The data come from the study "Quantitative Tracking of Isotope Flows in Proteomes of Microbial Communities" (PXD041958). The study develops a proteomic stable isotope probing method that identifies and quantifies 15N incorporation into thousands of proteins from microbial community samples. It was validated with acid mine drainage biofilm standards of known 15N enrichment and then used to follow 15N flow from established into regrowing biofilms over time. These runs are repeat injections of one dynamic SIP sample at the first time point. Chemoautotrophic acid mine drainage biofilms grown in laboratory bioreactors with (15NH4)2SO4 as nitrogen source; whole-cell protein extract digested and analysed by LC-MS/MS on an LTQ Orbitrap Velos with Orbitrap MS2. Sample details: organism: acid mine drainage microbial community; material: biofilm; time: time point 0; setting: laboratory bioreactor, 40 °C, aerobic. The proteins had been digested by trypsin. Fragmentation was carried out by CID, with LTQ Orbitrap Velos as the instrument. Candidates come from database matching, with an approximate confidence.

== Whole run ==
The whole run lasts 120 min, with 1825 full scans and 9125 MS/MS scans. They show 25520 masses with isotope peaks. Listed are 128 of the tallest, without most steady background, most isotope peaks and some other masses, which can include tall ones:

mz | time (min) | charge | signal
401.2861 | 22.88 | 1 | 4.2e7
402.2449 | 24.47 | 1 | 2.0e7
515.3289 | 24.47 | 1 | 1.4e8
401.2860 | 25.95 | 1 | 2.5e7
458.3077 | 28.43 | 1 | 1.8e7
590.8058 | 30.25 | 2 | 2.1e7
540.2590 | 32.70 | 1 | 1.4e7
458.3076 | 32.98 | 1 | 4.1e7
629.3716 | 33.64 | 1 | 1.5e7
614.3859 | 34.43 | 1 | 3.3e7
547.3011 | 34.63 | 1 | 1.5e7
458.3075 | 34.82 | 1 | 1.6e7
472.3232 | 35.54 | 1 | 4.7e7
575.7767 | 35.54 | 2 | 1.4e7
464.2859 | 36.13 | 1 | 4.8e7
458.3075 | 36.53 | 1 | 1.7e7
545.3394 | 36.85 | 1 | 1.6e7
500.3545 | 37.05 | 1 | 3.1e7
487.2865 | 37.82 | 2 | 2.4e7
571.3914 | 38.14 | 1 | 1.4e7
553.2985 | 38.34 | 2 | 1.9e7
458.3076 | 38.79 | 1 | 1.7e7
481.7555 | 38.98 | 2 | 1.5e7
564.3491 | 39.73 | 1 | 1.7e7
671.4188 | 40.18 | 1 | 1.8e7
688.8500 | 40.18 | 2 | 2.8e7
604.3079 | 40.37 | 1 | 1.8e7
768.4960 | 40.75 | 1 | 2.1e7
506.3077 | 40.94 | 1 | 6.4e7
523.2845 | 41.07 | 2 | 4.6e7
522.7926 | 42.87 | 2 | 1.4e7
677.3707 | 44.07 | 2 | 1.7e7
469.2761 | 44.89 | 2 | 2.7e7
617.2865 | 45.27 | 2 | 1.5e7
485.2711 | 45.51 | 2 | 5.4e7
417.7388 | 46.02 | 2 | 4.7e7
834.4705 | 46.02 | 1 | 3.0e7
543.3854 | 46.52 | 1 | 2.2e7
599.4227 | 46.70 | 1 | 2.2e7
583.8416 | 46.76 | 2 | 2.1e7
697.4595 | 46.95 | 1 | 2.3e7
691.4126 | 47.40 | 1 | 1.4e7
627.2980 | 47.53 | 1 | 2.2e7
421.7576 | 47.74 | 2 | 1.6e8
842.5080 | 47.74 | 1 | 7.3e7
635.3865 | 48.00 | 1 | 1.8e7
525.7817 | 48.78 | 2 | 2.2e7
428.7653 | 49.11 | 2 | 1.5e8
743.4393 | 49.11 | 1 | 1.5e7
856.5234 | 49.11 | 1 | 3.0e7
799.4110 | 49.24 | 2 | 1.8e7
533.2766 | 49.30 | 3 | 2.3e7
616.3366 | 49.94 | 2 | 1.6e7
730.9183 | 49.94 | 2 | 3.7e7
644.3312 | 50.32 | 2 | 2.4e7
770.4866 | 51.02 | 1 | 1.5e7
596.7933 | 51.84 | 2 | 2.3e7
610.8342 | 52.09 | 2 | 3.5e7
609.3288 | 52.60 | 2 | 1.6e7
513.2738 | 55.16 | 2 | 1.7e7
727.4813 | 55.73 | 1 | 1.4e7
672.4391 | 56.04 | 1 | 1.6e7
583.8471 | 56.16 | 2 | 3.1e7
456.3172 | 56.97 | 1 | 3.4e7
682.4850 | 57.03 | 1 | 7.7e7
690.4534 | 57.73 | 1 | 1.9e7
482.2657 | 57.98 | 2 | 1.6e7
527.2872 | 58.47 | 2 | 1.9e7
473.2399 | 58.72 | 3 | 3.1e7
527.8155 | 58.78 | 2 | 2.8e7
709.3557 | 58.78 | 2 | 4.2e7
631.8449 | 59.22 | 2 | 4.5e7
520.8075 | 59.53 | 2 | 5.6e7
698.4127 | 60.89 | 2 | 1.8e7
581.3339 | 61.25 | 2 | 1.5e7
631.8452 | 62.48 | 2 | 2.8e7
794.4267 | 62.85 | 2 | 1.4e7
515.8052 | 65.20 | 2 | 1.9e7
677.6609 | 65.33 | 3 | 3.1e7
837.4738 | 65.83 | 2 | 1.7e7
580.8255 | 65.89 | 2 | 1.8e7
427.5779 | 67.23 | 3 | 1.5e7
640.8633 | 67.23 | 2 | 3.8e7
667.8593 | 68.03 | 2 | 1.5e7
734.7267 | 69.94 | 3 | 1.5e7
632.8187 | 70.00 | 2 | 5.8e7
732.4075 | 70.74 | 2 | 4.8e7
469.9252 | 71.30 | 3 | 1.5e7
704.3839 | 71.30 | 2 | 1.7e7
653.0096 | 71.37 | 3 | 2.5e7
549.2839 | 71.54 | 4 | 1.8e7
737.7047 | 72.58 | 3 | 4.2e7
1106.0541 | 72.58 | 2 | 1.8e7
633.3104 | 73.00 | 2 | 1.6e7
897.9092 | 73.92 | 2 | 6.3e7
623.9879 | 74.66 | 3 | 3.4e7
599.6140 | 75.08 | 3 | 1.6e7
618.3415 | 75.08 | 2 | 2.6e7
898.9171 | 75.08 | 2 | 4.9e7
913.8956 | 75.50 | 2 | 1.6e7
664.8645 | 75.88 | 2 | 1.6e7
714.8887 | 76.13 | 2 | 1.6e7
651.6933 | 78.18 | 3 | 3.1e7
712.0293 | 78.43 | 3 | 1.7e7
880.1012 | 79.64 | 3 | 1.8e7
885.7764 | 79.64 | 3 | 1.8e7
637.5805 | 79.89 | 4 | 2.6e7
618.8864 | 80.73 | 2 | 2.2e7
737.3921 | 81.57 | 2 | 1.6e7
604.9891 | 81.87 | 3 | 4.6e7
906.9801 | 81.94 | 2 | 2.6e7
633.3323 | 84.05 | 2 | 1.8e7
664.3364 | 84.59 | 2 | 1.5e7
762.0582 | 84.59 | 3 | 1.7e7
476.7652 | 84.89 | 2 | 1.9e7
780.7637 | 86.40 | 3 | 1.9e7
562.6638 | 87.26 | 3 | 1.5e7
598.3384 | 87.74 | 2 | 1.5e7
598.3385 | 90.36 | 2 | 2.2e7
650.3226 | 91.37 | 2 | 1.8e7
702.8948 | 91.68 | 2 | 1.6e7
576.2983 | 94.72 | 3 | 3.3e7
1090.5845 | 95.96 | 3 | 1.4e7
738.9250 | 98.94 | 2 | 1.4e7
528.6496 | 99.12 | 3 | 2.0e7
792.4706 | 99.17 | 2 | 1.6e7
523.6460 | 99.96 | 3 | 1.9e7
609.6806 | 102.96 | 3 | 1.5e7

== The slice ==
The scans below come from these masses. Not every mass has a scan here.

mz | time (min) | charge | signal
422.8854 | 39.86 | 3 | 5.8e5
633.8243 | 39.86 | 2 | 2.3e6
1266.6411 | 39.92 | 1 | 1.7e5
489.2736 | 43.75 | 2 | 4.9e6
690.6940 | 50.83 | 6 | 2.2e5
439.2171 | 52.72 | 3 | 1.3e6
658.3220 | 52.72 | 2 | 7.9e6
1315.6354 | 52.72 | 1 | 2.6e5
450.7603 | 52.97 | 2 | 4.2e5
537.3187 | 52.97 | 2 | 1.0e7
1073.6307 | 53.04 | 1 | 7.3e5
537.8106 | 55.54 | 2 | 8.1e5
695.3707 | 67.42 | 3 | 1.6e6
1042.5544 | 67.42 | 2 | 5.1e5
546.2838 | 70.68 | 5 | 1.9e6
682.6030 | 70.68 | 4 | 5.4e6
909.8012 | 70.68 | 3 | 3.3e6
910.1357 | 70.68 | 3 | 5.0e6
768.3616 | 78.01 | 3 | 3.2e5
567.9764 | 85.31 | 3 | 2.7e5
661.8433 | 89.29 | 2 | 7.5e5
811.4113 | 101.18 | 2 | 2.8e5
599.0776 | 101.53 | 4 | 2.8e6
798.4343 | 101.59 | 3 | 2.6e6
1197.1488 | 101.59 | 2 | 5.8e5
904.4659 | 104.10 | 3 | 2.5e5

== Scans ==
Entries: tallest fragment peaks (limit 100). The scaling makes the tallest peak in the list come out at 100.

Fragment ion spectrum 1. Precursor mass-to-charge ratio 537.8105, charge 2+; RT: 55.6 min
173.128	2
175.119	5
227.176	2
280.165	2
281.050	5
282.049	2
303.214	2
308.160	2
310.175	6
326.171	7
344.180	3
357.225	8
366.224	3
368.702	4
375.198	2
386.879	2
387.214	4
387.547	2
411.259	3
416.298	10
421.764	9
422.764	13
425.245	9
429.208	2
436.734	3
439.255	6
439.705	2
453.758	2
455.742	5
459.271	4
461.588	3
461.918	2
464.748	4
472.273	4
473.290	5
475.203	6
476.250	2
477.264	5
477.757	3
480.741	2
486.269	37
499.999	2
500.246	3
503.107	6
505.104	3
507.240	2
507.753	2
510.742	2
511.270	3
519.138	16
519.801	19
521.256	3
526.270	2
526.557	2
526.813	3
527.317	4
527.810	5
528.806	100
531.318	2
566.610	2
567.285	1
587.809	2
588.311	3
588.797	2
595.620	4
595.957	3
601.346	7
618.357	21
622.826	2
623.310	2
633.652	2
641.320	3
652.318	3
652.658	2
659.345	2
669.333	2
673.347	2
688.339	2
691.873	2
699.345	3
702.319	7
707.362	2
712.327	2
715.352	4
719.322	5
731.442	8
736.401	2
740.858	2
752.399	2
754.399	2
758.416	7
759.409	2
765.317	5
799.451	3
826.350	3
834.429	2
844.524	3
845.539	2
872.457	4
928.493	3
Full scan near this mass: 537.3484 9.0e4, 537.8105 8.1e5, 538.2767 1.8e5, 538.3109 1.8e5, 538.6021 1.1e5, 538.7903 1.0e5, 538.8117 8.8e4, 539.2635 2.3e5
Fragment assignments: 175.12 is y1, 303.21 is y2, 326.17 is b3-H2O, 344.18 is b3, 366.22 is y6(2+), 416.30 is y3, 422.76 is y7(2+), 439.26 is b4-H2O, 473.29 is y8(2+), 528.81 is precursor-H2O(2+), 618.36 is y5, 731.44 is y6, 754.40 is b7-H2O, 844.52 is y7
Likeliest peptide: Q[Deamidated]TLLSDIKR
Conf.: almost certain

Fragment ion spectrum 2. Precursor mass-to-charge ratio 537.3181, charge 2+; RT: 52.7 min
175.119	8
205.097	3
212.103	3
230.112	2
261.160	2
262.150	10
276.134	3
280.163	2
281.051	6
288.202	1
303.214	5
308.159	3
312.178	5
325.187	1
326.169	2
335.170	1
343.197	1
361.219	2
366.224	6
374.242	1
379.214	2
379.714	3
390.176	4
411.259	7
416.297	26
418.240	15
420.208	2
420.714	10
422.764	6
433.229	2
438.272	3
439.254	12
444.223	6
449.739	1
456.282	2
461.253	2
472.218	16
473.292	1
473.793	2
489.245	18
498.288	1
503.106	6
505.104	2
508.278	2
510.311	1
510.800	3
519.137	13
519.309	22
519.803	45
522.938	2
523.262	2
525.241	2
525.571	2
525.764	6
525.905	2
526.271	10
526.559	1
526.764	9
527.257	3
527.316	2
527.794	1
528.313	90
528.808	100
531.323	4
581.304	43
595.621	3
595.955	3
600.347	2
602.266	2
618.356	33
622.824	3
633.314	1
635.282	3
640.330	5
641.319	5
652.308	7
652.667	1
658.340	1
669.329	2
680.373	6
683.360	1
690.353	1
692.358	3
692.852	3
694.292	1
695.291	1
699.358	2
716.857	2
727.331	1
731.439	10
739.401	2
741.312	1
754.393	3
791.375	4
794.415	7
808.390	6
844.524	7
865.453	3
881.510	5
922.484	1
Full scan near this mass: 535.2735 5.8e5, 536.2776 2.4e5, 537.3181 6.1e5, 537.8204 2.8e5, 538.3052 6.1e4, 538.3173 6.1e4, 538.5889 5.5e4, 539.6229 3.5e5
Against scan 1, the neutral mass is about 0.98 Da lighter. The peaks in common include that scan's y2, y3, y5, y6, y6(2+), y7, y7(2+) and y8(2+). Shifted by that mass: that scan's b3 to 343.20.
Fragment assignments: 175.12 is y1, 212.10 is b2-H2O, 230.11 is b2, 303.21 is y2, 325.19 is b3-H2O, 326.17 is b3-NH3, 343.20 is b3, 366.22 is y6(2+), 416.30 is y3, 422.76 is y7(2+), 438.27 is b4-H2O, 439.25 is b4-NH3, 456.28 is b4, 473.29 is y8(2+), 473.79 is y8(2+) iso1, 528.31 is precursor-H2O(2+), 528.81 is precursor-NH3(2+), 531.32 is y4, 600.35 is y5-H2O, 618.36 is y5, 640.33 is b6-H2O, 641.32 is b6-NH3, 658.34 is b6, 731.44 is y6, 754.39 is b7-NH3, 844.52 is y7, 881.51 is b8-H2O
Likeliest peptide: QTLLSDIKR
Conf.: almost certain

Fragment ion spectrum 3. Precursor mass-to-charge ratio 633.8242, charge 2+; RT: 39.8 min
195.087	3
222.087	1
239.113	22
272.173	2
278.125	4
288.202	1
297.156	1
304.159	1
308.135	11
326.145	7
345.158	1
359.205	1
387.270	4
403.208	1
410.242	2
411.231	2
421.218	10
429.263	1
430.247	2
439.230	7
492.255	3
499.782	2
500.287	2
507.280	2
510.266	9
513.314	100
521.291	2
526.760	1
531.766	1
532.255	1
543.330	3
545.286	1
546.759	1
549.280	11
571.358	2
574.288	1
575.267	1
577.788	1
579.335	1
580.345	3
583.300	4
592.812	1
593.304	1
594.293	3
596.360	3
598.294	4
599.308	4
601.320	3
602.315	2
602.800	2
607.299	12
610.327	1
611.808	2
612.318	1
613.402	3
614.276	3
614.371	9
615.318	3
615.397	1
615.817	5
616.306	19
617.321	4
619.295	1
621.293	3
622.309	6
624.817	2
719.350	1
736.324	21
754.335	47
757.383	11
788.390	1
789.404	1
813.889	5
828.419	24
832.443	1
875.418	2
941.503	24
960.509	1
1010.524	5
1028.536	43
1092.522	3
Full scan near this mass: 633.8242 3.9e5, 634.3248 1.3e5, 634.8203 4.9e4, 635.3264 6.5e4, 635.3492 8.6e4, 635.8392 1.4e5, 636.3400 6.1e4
Fragment assignments: 239.11 is b2, 288.20 is y2, 308.14 is b3-H2O, 326.15 is b3, 411.23 is a4, 421.22 is b4-H2O, 439.23 is b4, 492.26 is b5-H2O, 510.27 is b5, 513.31 is y4, 583.30 is y10(2+), 610.33 is y5-H2O, 621.29 is b6-H2O, 624.82 is precursor-H2O(2+), 736.32 is b7-H2O, 754.34 is b7, 757.38 is y6, 828.42 is y7, 941.50 is y8, 1010.52 is y9-H2O, 1028.54 is y9, 1092.52 is b10
Likeliest peptide: THSIAEDPQIR
Conf.: almost certain

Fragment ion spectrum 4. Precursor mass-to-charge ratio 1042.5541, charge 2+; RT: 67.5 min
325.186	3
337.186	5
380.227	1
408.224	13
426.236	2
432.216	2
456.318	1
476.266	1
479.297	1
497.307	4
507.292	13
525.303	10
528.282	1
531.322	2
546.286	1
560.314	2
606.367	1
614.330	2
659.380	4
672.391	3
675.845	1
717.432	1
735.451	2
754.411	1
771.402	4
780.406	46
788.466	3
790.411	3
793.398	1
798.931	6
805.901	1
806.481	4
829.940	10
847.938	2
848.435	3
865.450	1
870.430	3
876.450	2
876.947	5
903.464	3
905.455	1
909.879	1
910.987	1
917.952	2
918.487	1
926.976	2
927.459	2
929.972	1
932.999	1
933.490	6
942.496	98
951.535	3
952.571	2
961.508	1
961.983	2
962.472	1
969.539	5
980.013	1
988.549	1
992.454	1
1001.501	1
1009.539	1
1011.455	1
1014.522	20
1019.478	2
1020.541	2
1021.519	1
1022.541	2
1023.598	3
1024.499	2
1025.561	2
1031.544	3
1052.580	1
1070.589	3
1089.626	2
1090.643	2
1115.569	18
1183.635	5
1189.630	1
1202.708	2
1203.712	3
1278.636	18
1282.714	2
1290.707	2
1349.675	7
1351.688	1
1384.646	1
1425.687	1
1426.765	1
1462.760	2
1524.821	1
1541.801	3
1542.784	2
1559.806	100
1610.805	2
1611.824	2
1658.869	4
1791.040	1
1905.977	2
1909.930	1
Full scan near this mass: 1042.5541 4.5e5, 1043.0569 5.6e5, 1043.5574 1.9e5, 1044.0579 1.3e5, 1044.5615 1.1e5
Fragment assignments: 325.19 is internal PGAV, 337.19 is b4-H2O, 408.22 is b5-H2O, 426.24 is b5, 432.22 is y4, 497.31 is a6, 507.29 is b6-H2O, 525.30 is b6, 560.31 is y5, 659.38 is y6, 717.43 is b8-H2O, 735.45 is b8, 771.40 is y7-NH3, 780.41 is y14(2+), 788.47 is b9-H2O, 806.48 is b9, 829.94 is y15(2+), 865.45 is y16(2+), 933.49 is y18-H2O(2+), 942.50 is y18(2+), 951.54 is b10-H2O, 969.54 is b10, 1014.52 is y9, 1052.58 is b11-H2O, 1070.59 is b11, 1115.57 is y10, 1278.64 is y11, 1349.68 is y12, 1462.76 is y13, 1524.82 is b15, 1541.80 is y14-H2O, 1542.78 is y14-NH3, 1559.81 is y14, 1658.87 is y15
Likeliest peptide: SLPGAVPLAYTPEEVKAGER
Conf.: almost certain

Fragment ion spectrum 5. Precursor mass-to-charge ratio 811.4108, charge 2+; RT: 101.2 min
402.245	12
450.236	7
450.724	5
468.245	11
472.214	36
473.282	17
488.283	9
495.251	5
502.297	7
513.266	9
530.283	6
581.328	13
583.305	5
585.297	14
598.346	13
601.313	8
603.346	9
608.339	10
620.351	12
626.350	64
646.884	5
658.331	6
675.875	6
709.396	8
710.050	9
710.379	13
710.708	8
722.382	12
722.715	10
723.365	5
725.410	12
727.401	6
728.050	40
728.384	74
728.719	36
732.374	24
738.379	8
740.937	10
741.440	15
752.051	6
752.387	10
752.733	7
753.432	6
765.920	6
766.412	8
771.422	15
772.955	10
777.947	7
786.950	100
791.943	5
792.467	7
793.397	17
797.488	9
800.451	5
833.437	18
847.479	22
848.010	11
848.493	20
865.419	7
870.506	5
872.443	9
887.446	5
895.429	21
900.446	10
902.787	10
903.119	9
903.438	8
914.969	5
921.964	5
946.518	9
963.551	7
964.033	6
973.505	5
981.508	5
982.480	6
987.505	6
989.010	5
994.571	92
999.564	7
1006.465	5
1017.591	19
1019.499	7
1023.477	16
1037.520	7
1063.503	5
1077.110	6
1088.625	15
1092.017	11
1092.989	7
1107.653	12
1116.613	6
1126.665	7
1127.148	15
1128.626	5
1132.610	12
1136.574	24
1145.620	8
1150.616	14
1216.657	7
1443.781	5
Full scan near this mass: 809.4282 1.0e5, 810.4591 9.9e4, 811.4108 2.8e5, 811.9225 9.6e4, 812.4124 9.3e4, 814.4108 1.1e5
Fragment assignments: 468.25 is b5-H2O, 472.21 is y5, 581.33 is b6-H2O, 585.30 is y6, 709.40 is b7-H2O, 710.38 is b7-NH3, 727.40 is b7, 732.37 is y7, 738.38 is b13(2+), 872.44 is b8-H2O, 895.43 is y8, 1006.47 is y9-NH3, 1023.48 is y9, 1037.52 is b9, 1132.61 is b10-H2O, 1136.57 is y10, 1150.62 is b10
Likeliest peptide: EGLSVLQYFISTHGA
Conf.: almost certain

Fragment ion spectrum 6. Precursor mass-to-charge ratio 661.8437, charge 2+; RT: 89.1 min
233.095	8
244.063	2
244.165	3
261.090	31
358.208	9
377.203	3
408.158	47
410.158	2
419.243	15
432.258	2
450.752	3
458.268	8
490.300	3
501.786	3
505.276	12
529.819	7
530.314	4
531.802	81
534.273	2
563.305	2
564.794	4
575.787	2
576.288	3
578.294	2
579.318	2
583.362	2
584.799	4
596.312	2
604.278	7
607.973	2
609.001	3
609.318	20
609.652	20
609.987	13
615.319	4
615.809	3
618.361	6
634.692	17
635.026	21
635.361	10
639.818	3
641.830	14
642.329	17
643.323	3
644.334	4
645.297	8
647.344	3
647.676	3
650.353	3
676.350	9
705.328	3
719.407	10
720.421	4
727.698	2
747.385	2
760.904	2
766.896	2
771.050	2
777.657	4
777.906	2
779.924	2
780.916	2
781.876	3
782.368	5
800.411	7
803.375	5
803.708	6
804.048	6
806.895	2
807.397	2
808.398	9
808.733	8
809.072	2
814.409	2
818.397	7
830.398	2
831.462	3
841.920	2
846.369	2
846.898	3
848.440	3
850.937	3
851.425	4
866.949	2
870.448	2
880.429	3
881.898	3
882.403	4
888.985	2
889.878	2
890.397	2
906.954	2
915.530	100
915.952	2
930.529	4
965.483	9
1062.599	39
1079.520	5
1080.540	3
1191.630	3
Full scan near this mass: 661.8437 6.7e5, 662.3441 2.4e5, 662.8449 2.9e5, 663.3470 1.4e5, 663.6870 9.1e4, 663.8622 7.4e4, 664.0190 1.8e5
Fragment assignments: 233.10 is a2, 244.17 is y2, 261.09 is b2, 358.21 is y3, 408.16 is b3, 458.27 is y8(2+), 505.28 is y4, 531.80 is y9(2+), 576.29 is a5, 604.28 is b5, 618.36 is y5, 705.33 is b6, 719.41 is y6, 915.53 is y8, 965.48 is b8, 1062.60 is y9, 1079.52 is b9, 1191.63 is y10
Likeliest peptide: MEFPVTLFNPK
Conf.: almost certain

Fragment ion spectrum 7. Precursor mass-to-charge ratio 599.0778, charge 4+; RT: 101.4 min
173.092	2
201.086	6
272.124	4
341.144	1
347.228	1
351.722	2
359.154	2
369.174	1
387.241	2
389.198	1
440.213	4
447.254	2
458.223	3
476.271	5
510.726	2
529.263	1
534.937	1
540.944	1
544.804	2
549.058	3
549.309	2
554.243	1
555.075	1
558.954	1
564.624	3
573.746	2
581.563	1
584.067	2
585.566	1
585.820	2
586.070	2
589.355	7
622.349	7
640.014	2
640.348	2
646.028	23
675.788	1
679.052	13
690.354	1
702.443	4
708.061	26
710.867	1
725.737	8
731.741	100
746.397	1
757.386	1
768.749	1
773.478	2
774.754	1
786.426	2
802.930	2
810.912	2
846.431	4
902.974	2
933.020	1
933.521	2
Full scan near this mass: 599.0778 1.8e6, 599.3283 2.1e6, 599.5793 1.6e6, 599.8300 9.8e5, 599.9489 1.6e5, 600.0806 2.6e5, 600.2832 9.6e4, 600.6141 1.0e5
Fragment assignments: 173.09 is a2, 201.09 is b2, 272.12 is b3, 341.14 is b4-H2O, 347.23 is y3, 351.72 is y6(2+), 359.15 is b4, 387.24 is y7(2+), 440.21 is b5-H2O, 458.22 is b5, 476.27 is y4, 529.26 is b6, 540.94 is b16(3+), 549.06 is y21(4+), 549.31 is y21(4+) iso1, 564.62 is b17(3+), 589.36 is y5, 622.35 is y17(3+), 640.01 is b19(3+), 640.35 is b19(3+) iso1, 646.03 is y18(3+), 679.05 is y19(3+), 702.44 is y6, 708.06 is y20(3+), 731.74 is y21(3+), 773.48 is y7, 774.75 is y22(3+), 810.91 is b16(2+), 846.43 is b17(2+), 902.97 is b18(2+), 933.02 is y17(2+), 933.52 is y17(2+) iso1
Likeliest peptide: AQ[Deamidated]ASVAPTDHSLKEAIALIQ[Deamidated]SLK
Conf.: almost certain

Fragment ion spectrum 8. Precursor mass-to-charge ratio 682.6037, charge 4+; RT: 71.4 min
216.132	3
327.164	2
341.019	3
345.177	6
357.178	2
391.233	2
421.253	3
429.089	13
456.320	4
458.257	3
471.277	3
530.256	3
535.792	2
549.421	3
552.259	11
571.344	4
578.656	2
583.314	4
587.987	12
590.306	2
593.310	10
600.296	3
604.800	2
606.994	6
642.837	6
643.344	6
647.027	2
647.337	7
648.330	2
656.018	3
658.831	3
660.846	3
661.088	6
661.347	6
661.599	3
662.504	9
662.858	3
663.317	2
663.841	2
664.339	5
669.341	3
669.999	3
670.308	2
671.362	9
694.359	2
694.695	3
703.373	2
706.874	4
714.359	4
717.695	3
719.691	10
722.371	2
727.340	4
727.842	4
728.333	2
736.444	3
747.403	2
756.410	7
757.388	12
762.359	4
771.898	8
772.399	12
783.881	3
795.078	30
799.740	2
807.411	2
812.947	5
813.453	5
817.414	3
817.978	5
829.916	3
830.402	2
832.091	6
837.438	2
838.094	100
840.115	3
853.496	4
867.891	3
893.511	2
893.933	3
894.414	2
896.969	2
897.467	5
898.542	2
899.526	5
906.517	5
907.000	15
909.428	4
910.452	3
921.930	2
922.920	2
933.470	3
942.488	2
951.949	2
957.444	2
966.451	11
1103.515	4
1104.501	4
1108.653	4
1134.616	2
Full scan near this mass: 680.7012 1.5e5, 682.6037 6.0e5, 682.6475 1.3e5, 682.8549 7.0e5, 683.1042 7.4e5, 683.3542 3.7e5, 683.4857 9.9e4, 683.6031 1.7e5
Fragment assignments: 216.13 is b2, 327.16 is b3-H2O, 345.18 is b3, 458.26 is b4, 471.28 is b8(2+), 535.79 is b9(2+), 552.26 is y10(2+), 571.34 is b5, 587.99 is b15(3+), 593.31 is b10(2+), 600.30 is y11-NH3(2+), 606.99 is b16(3+), 642.84 is b11(2+), 643.34 is b11(2+) iso1, 647.34 is y6, 656.02 is b17(3+), 660.85 is y23(4+), 694.36 is b18(3+), 694.70 is b18(3+) iso1, 706.87 is b12(2+), 719.69 is y19(3+), 722.37 is y13(2+), 747.40 is b13-H2O(2+), 756.41 is b13(2+), 757.39 is y20(3+), 762.36 is y7, 771.90 is y14(2+), 772.40 is y14(2+) iso1, 795.08 is y21(3+), 812.95 is b14(2+), 813.45 is b14(2+) iso1, 838.09 is y22(3+), 893.93 is y16(2+), 909.43 is y8, 966.45 is y9, 1103.52 is y10
Likeliest peptide: SKELLVRDEDVQVLHGFDSVENAK
Conf.: almost certain

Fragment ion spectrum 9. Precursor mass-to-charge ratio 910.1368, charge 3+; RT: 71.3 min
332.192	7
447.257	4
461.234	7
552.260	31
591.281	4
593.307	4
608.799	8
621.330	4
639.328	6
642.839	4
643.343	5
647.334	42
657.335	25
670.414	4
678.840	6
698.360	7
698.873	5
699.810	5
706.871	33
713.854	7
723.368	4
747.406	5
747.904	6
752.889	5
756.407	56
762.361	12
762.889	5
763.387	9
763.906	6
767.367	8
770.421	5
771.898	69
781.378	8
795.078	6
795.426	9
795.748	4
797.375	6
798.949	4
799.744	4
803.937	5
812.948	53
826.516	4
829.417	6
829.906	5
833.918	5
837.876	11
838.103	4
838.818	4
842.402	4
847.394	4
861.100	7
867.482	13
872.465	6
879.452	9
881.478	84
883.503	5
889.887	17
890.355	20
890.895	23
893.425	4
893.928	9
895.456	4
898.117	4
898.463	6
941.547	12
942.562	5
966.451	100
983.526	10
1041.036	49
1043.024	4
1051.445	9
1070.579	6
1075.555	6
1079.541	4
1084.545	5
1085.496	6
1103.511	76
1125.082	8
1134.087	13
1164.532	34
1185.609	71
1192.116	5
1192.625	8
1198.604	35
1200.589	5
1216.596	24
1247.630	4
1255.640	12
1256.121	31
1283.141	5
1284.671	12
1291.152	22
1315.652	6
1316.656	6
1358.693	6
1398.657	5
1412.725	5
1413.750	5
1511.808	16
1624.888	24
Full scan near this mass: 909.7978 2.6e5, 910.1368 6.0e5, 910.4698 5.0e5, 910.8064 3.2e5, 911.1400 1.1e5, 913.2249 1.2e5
Fragment assignments: 332.19 is y3, 461.23 is y4, 552.26 is y10(2+), 593.31 is b10(2+), 608.80 is y11(2+), 642.84 is b11(2+), 643.34 is b11(2+) iso1, 647.33 is y6, 670.41 is b6, 698.36 is b12-NH3(2+), 706.87 is b12(2+), 713.85 is y13-NH3(2+), 747.41 is b13-H2O(2+), 747.90 is b13-H2O(2+) iso1, 756.41 is b13(2+), 762.36 is y7, 762.89 is y14-H2O(2+), 763.39 is y14-NH3(2+), 771.90 is y14(2+), 795.08 is y21(3+), 803.94 is b14-H2O(2+), 812.95 is b14(2+), 826.52 is b7, 829.42 is y15(2+), 872.47 is b15-H2O(2+), 881.48 is b15(2+), 893.93 is y16(2+), 941.55 is b8, 966.45 is y9, 983.53 is b17(2+), 1041.04 is b18(2+), 1070.58 is b9, 1075.56 is b19-H2O(2+), 1084.55 is b19(2+), 1085.50 is y10-H2O, 1103.51 is y10, 1125.08 is b20-H2O(2+), 1134.09 is b20(2+), 1185.61 is b10, 1192.12 is y21(2+), 1192.63 is y21(2+) iso1, 1198.60 is b21(2+), 1216.60 is y11, 1247.63 is y22-H2O(2+), 1255.64 is b22(2+), 1284.67 is b11, 1291.15 is b23(2+), 1315.65 is y12, 1316.66 is y12 iso1, 1412.73 is b12, 1511.81 is b13, 1624.89 is b14
Likeliest peptide: SKELLVRDEDVQVLHGFDSVENAK selected as M+1
Conf.: almost certain

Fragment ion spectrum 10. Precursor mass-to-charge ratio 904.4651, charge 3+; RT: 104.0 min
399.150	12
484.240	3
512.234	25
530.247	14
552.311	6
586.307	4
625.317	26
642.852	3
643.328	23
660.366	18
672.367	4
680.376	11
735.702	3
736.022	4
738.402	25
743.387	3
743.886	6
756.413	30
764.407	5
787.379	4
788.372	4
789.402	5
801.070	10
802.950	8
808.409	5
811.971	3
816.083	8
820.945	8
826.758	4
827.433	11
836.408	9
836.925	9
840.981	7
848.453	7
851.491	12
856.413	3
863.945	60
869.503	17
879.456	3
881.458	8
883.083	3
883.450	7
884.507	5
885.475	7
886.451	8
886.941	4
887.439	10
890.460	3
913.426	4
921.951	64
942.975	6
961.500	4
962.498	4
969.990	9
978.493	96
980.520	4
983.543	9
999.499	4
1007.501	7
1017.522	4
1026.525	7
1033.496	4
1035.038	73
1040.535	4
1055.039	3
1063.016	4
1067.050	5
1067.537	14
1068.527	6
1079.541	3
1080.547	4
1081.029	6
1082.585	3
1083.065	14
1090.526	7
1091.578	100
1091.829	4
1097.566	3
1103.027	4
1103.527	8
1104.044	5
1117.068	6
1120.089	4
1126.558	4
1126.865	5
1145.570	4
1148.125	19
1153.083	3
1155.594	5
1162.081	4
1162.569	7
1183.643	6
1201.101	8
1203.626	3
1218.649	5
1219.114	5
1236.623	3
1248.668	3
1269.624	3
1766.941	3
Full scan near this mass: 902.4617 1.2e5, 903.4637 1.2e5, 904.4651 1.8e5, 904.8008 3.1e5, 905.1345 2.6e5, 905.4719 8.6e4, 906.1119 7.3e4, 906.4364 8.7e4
Fragment assignments: 399.15 is b4-H2O, 512.23 is b5-H2O, 530.25 is b5, 552.31 is y4, 586.31 is y9(2+), 625.32 is b6-H2O, 642.85 is y10(2+), 643.33 is b6, 680.38 is y5, 738.40 is b7-H2O, 743.39 is y12(2+), 743.89 is y12(2+) iso1, 756.41 is b7, 827.43 is y6, 836.41 is y14(2+), 851.49 is b8-H2O, 856.41 is y15-NH3(2+), 869.50 is b8, 883.45 is b17-H2O(2+), 913.43 is y16-NH3(2+), 921.95 is y16(2+), 942.98 is b18(2+), 969.99 is y17-NH3(2+), 978.49 is y17(2+), 983.54 is b9, 1007.50 is b19-H2O(2+), 1026.53 is y18-NH3(2+), 1035.04 is y18(2+), 1080.55 is b20(2+), 1082.59 is y19-H2O(2+), 1083.07 is y19-NH3(2+), 1091.58 is y19(2+), 1097.57 is b11, 1148.13 is y20(2+), 1153.08 is b21-H2O(2+), 1162.08 is b21(2+), 1183.64 is y21(2+)
Likeliest peptide: ESEAILIINGGENSLDKTFQYITR
Conf.: almost certain

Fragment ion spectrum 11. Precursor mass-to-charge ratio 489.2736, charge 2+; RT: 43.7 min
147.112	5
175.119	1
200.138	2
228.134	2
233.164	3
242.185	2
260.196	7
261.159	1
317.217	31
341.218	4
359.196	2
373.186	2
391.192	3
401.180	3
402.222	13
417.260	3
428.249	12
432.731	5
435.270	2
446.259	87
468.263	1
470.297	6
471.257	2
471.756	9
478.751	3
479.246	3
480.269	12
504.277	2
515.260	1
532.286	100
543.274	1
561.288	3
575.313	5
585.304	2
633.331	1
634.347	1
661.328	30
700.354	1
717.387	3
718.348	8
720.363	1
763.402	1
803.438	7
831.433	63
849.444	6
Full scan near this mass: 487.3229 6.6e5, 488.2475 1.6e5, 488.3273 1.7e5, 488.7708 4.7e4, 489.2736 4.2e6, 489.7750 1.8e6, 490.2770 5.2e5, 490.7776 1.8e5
Fragment assignments: 147.11 is y1, 233.16 is a2, 242.19 is y2-H2O, 260.20 is y2, 261.16 is b2, 317.22 is y3, 359.20 is y6(2+), 417.26 is b3, 428.25 is y4-H2O, 432.73 is y7(2+), 446.26 is y4, 480.27 is precursor-H2O(2+), 515.26 is b4-NH3, 532.29 is b4, 543.27 is y5-H2O, 561.29 is y5, 633.33 is a5, 661.33 is b5, 717.39 is y6, 718.35 is b6, 803.44 is a7, 831.43 is b7
Likeliest peptide: LFRDQ[Deamidated]GIK
Conf.: almost certain

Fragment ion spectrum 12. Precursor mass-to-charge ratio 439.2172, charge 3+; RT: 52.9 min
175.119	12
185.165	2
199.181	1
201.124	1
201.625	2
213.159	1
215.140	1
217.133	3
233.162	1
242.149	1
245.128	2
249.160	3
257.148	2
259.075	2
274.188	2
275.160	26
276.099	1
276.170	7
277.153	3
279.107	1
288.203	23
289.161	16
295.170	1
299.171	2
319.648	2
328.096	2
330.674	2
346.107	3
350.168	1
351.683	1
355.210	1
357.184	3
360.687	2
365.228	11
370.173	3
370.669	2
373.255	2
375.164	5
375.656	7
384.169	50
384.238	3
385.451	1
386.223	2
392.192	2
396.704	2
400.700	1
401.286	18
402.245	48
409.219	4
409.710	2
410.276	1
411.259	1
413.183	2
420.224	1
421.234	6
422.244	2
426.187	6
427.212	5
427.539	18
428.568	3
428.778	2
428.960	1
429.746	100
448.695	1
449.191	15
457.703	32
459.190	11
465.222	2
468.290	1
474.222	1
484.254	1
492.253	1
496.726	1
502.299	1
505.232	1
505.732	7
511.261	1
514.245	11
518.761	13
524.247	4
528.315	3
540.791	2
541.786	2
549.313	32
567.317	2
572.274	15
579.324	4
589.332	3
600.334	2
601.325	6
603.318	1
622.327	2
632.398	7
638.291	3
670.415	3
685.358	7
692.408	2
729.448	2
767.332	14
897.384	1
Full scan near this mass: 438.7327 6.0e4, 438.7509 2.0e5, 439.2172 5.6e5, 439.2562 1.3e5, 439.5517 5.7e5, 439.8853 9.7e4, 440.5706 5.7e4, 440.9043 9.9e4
Fragment assignments: 175.12 is y1, 201.63 is y3(2+), 275.16 is y4(2+), 289.16 is y2, 319.65 is b6(2+), 330.67 is y5-H2O(2+), 375.16 is b7-H2O(2+), 375.66 is b7-NH3(2+), 384.17 is b7(2+), 384.24 is y3-H2O, 396.70 is y6(2+), 402.25 is y3, 409.22 is b4, 448.70 is b8-H2O(2+), 449.19 is b8-NH3(2+), 457.70 is b8(2+), 505.73 is b9-NH3(2+), 514.25 is b9(2+), 524.25 is b5, 549.31 is y4, 638.29 is b6, 767.33 is b7
Likeliest peptide: HSAIDNEFINR
Conf.: almost certain

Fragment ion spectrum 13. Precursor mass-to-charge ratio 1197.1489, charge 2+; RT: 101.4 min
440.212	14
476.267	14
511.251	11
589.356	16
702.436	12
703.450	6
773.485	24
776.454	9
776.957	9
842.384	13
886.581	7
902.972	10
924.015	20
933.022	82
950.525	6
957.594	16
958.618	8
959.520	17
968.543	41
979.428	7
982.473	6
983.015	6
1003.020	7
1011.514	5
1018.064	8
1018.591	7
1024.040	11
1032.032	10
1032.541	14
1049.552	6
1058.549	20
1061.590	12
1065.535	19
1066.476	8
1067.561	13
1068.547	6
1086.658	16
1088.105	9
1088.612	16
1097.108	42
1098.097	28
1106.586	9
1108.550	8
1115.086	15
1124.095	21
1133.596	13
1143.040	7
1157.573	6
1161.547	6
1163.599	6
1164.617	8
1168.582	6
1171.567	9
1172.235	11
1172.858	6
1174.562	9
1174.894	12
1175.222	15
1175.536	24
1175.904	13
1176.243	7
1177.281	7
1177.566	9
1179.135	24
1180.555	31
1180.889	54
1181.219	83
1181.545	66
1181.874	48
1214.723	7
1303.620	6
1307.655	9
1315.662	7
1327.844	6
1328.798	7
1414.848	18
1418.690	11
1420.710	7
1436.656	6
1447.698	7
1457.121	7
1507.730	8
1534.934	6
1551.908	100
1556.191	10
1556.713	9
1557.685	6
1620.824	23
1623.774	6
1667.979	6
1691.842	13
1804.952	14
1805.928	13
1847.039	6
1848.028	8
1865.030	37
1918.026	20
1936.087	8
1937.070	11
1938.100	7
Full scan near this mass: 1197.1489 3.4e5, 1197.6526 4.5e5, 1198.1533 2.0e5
The same neutral mass as scan 7, at another charge and at about the same time. The peaks in common include that scan's b18(2+), y4, y5, y6, y7 and y17(2+).
Fragment assignments: 440.21 is b5-H2O, 476.27 is y4, 511.25 is b6-H2O, 589.36 is y5, 702.44 is y6, 773.49 is y7, 776.45 is y14(2+), 776.96 is y14(2+) iso1, 842.38 is b9, 902.97 is b18(2+), 924.02 is y17-H2O(2+), 933.02 is y17(2+), 950.53 is b19-H2O(2+), 957.59 is y9, 959.52 is b19(2+), 968.54 is y18(2+), 1018.06 is y19(2+), 1024.04 is b20(2+), 1058.55 is b21-H2O(2+), 1061.59 is y20(2+), 1066.48 is b11, 1067.56 is b21(2+), 1086.66 is y10, 1088.11 is y21-H2O(2+), 1088.61 is y21-NH3(2+), 1097.11 is y21(2+), 1115.09 is b22-H2O(2+), 1124.10 is b22(2+), 1161.55 is b12-H2O, 1214.72 is y11, 1307.66 is b13, 1327.84 is y12, 1414.85 is y13, 1418.69 is b14-H2O, 1507.73 is b15, 1551.91 is y14, 1620.82 is b16, 1691.84 is b17, 1804.95 is b18, 1847.04 is y17-H2O, 1848.03 is y17-NH3, 1865.03 is y17, 1918.03 is b19, 1936.09 is y18
Likeliest peptide: AQ[Deamidated]ASVAPTDHSLKEAIALIQ[Deamidated]SLK
Conf.: almost certain

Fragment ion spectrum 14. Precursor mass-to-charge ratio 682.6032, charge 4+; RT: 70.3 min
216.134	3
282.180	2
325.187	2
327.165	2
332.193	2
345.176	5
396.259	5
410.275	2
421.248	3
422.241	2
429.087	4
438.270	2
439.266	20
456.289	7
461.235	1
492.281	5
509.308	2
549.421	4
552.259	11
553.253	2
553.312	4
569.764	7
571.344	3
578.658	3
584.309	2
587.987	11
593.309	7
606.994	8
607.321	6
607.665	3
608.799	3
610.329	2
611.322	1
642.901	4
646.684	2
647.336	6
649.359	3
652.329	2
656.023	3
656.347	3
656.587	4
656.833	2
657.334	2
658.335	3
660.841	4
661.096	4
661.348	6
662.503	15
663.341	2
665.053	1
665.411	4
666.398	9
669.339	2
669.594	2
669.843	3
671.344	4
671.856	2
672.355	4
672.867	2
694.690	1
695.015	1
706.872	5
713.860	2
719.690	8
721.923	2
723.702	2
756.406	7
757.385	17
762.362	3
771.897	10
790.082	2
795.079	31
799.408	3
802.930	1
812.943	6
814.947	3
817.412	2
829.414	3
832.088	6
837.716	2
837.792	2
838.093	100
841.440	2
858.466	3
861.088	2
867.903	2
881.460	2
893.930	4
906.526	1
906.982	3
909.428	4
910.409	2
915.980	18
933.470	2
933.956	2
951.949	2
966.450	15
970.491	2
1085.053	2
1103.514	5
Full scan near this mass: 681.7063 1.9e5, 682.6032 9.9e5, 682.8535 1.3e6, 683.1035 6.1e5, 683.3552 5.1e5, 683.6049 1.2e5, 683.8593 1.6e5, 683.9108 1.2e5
Same precursor as scan 8. Shared peaks include scan 8's y10(2+), y14(2+), y16(2+), y19(3+), y20(3+), y21(3+), y22(3+) and y23(4+).
Fragment assignments: 216.13 is b2, 327.17 is b3-H2O, 332.19 is y3, 345.18 is b3, 461.24 is y4, 552.26 is y10(2+), 571.34 is b5, 584.31 is b10-H2O(2+), 587.99 is b15(3+), 593.31 is b10(2+), 606.99 is b16(3+), 608.80 is y11(2+), 647.34 is y6, 656.02 is b17(3+), 658.34 is y12(2+), 660.84 is y23(4+), 661.10 is y23(4+) iso1, 661.35 is y23(4+) iso2, 706.87 is b12(2+), 719.69 is y19(3+), 756.41 is b13(2+), 757.39 is y20(3+), 762.36 is y7, 771.90 is y14(2+), 795.08 is y21(3+), 799.41 is b21(3+), 812.94 is b14(2+), 829.41 is y15(2+), 838.09 is y22(3+), 893.93 is y16(2+), 909.43 is y8, 966.45 is y9, 1103.51 is y10
Likeliest peptide: SKELLVRDEDVQVLHGFDSVENAK
Conf.: almost certain

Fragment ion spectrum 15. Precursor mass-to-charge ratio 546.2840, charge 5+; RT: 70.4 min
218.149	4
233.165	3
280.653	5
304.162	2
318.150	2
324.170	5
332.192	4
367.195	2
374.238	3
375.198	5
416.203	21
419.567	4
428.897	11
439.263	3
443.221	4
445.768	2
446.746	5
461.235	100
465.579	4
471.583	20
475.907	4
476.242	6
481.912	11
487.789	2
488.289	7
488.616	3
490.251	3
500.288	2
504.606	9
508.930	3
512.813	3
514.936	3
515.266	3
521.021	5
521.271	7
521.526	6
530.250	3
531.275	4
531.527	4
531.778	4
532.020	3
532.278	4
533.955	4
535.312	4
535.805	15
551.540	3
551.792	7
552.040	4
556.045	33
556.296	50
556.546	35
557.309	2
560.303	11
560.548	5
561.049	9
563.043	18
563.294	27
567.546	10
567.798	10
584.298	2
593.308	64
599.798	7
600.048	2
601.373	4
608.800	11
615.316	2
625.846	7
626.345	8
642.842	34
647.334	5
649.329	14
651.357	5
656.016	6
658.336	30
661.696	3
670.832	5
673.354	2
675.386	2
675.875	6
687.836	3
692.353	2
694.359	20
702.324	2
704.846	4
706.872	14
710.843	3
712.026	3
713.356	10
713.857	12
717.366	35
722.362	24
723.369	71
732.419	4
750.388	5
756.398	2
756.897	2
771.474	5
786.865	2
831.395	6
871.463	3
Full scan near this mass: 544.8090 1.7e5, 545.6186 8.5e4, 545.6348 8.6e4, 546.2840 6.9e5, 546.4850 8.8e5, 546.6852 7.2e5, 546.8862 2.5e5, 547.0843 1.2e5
The same neutral mass as scan 14, at another charge and at about the same time. The peaks in common include scan 14's b12(2+), b13(2+), b17(3+), y3, y4, y6, y11(2+) and y12(2+).
Fragment assignments: 218.15 is y2, 280.65 is y5(2+), 324.17 is y6(2+), 332.19 is y3, 428.90 is b11(3+), 443.22 is y4-H2O, 461.24 is y4, 471.58 is b12(3+), 481.91 is y13(3+), 504.61 is b13(3+), 514.94 is y14(3+), 515.27 is y14(3+) iso1, 560.30 is y5, 584.30 is b10-H2O(2+), 593.31 is b10(2+), 599.80 is y11-H2O(2+), 608.80 is y11(2+), 642.84 is b11(2+), 647.33 is y6, 649.33 is y12-H2O(2+), 656.02 is b17(3+), 658.34 is y12(2+), 694.36 is b18(3+), 706.87 is b12(2+), 713.36 is y13-H2O(2+), 713.86 is y13-NH3(2+), 722.36 is y13(2+), 723.37 is b19(3+), 756.40 is b13(2+), 756.90 is b13(2+) iso1
Likeliest peptide: SKELLVRDEDVQVLHGFDSVENAK
Conf.: highly likely

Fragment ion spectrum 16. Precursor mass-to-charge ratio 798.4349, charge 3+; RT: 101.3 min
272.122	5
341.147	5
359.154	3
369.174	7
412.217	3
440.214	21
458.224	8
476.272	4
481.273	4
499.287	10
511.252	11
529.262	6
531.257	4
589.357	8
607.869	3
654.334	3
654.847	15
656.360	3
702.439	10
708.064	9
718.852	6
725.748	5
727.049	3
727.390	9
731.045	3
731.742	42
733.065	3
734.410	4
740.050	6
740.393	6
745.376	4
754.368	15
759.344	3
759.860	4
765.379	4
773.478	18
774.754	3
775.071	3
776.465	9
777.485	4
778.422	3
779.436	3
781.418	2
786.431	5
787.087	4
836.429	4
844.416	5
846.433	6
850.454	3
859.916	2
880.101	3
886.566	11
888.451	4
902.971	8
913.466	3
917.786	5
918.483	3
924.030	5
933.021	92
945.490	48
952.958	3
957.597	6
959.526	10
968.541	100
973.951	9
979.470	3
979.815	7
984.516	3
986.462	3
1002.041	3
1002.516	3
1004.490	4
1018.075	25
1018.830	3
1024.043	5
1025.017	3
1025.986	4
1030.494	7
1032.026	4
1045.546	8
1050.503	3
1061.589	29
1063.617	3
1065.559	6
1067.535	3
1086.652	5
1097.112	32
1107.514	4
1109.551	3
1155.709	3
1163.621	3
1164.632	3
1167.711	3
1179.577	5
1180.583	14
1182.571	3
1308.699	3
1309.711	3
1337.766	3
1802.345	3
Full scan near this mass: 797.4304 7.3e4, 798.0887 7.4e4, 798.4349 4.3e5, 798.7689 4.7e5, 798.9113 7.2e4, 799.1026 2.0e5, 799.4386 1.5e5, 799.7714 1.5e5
Same neutral mass as scan 13, at another charge and at about the same time. Shared peaks include that scan's y9, y10, y14(2+), y17(2+), y18(2+), y19(2+), y20(2+) and y21(2+).
Fragment assignments: 272.12 is b3, 341.15 is b4-H2O, 359.15 is b4, 440.21 is b5-H2O, 458.22 is b5, 476.27 is y4, 511.25 is b6-H2O, 529.26 is b6, 589.36 is y5, 607.87 is y11(2+), 654.33 is b13(2+), 702.44 is y6, 708.06 is y20(3+), 718.85 is b14(2+), 731.74 is y21(3+), 745.38 is b15-H2O(2+), 754.37 is b15(2+), 773.48 is y7, 774.75 is y22(3+), 776.47 is y14(2+), 846.43 is b17(2+), 886.57 is y8, 902.97 is b18(2+), 924.03 is y17-H2O(2+), 933.02 is y17(2+), 957.60 is y9, 959.53 is b19(2+), 968.54 is y18(2+), 1018.08 is y19(2+), 1024.04 is b20(2+), 1061.59 is y20(2+), 1086.65 is y10, 1097.11 is y21(2+), 1179.58 is b12
Likeliest peptide: AQ[Deamidated]ASVAPTDHSLKEAIALIQ[Deamidated]SLK
Conf.: almost certain

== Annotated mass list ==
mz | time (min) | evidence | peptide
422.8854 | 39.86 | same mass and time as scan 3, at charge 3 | THSIAEDPQIR
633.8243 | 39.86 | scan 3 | THSIAEDPQIR
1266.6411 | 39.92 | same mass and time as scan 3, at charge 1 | THSIAEDPQIR
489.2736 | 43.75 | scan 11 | LFRDQ[Deamidated]GIK
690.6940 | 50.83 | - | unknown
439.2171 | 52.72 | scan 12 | HSAIDNEFINR
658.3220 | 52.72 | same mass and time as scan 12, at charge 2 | HSAIDNEFINR
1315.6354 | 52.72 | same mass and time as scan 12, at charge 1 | HSAIDNEFINR
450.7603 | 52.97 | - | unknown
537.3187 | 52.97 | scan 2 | QTLLSDIKR
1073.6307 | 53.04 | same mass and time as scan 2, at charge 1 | QTLLSDIKR
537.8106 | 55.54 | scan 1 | Q[Deamidated]TLLSDIKR
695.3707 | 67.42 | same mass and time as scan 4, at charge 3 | SLPGAVPLAYTPEEVKAGER
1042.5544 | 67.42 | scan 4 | SLPGAVPLAYTPEEVKAGER
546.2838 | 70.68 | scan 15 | SKELLVRDEDVQVLHGFDSVENAK
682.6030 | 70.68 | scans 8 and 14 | SKELLVRDEDVQVLHGFDSVENAK
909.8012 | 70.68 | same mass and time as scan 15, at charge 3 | SKELLVRDEDVQVLHGFDSVENAK
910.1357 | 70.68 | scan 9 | SKELLVRDEDVQVLHGFDSVENAK selected as M+1
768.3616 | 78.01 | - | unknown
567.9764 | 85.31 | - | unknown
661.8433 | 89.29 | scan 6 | MEFPVTLFNPK
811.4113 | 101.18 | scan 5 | EGLSVLQYFISTHGA
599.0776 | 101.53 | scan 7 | AQ[Deamidated]ASVAPTDHSLKEAIALIQ[Deamidated]SLK
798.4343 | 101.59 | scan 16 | AQ[Deamidated]ASVAPTDHSLKEAIALIQ[Deamidated]SLK
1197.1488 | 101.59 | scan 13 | AQ[Deamidated]ASVAPTDHSLKEAIALIQ[Deamidated]SLK
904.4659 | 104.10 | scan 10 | ESEAILIINGGENSLDKTFQYITR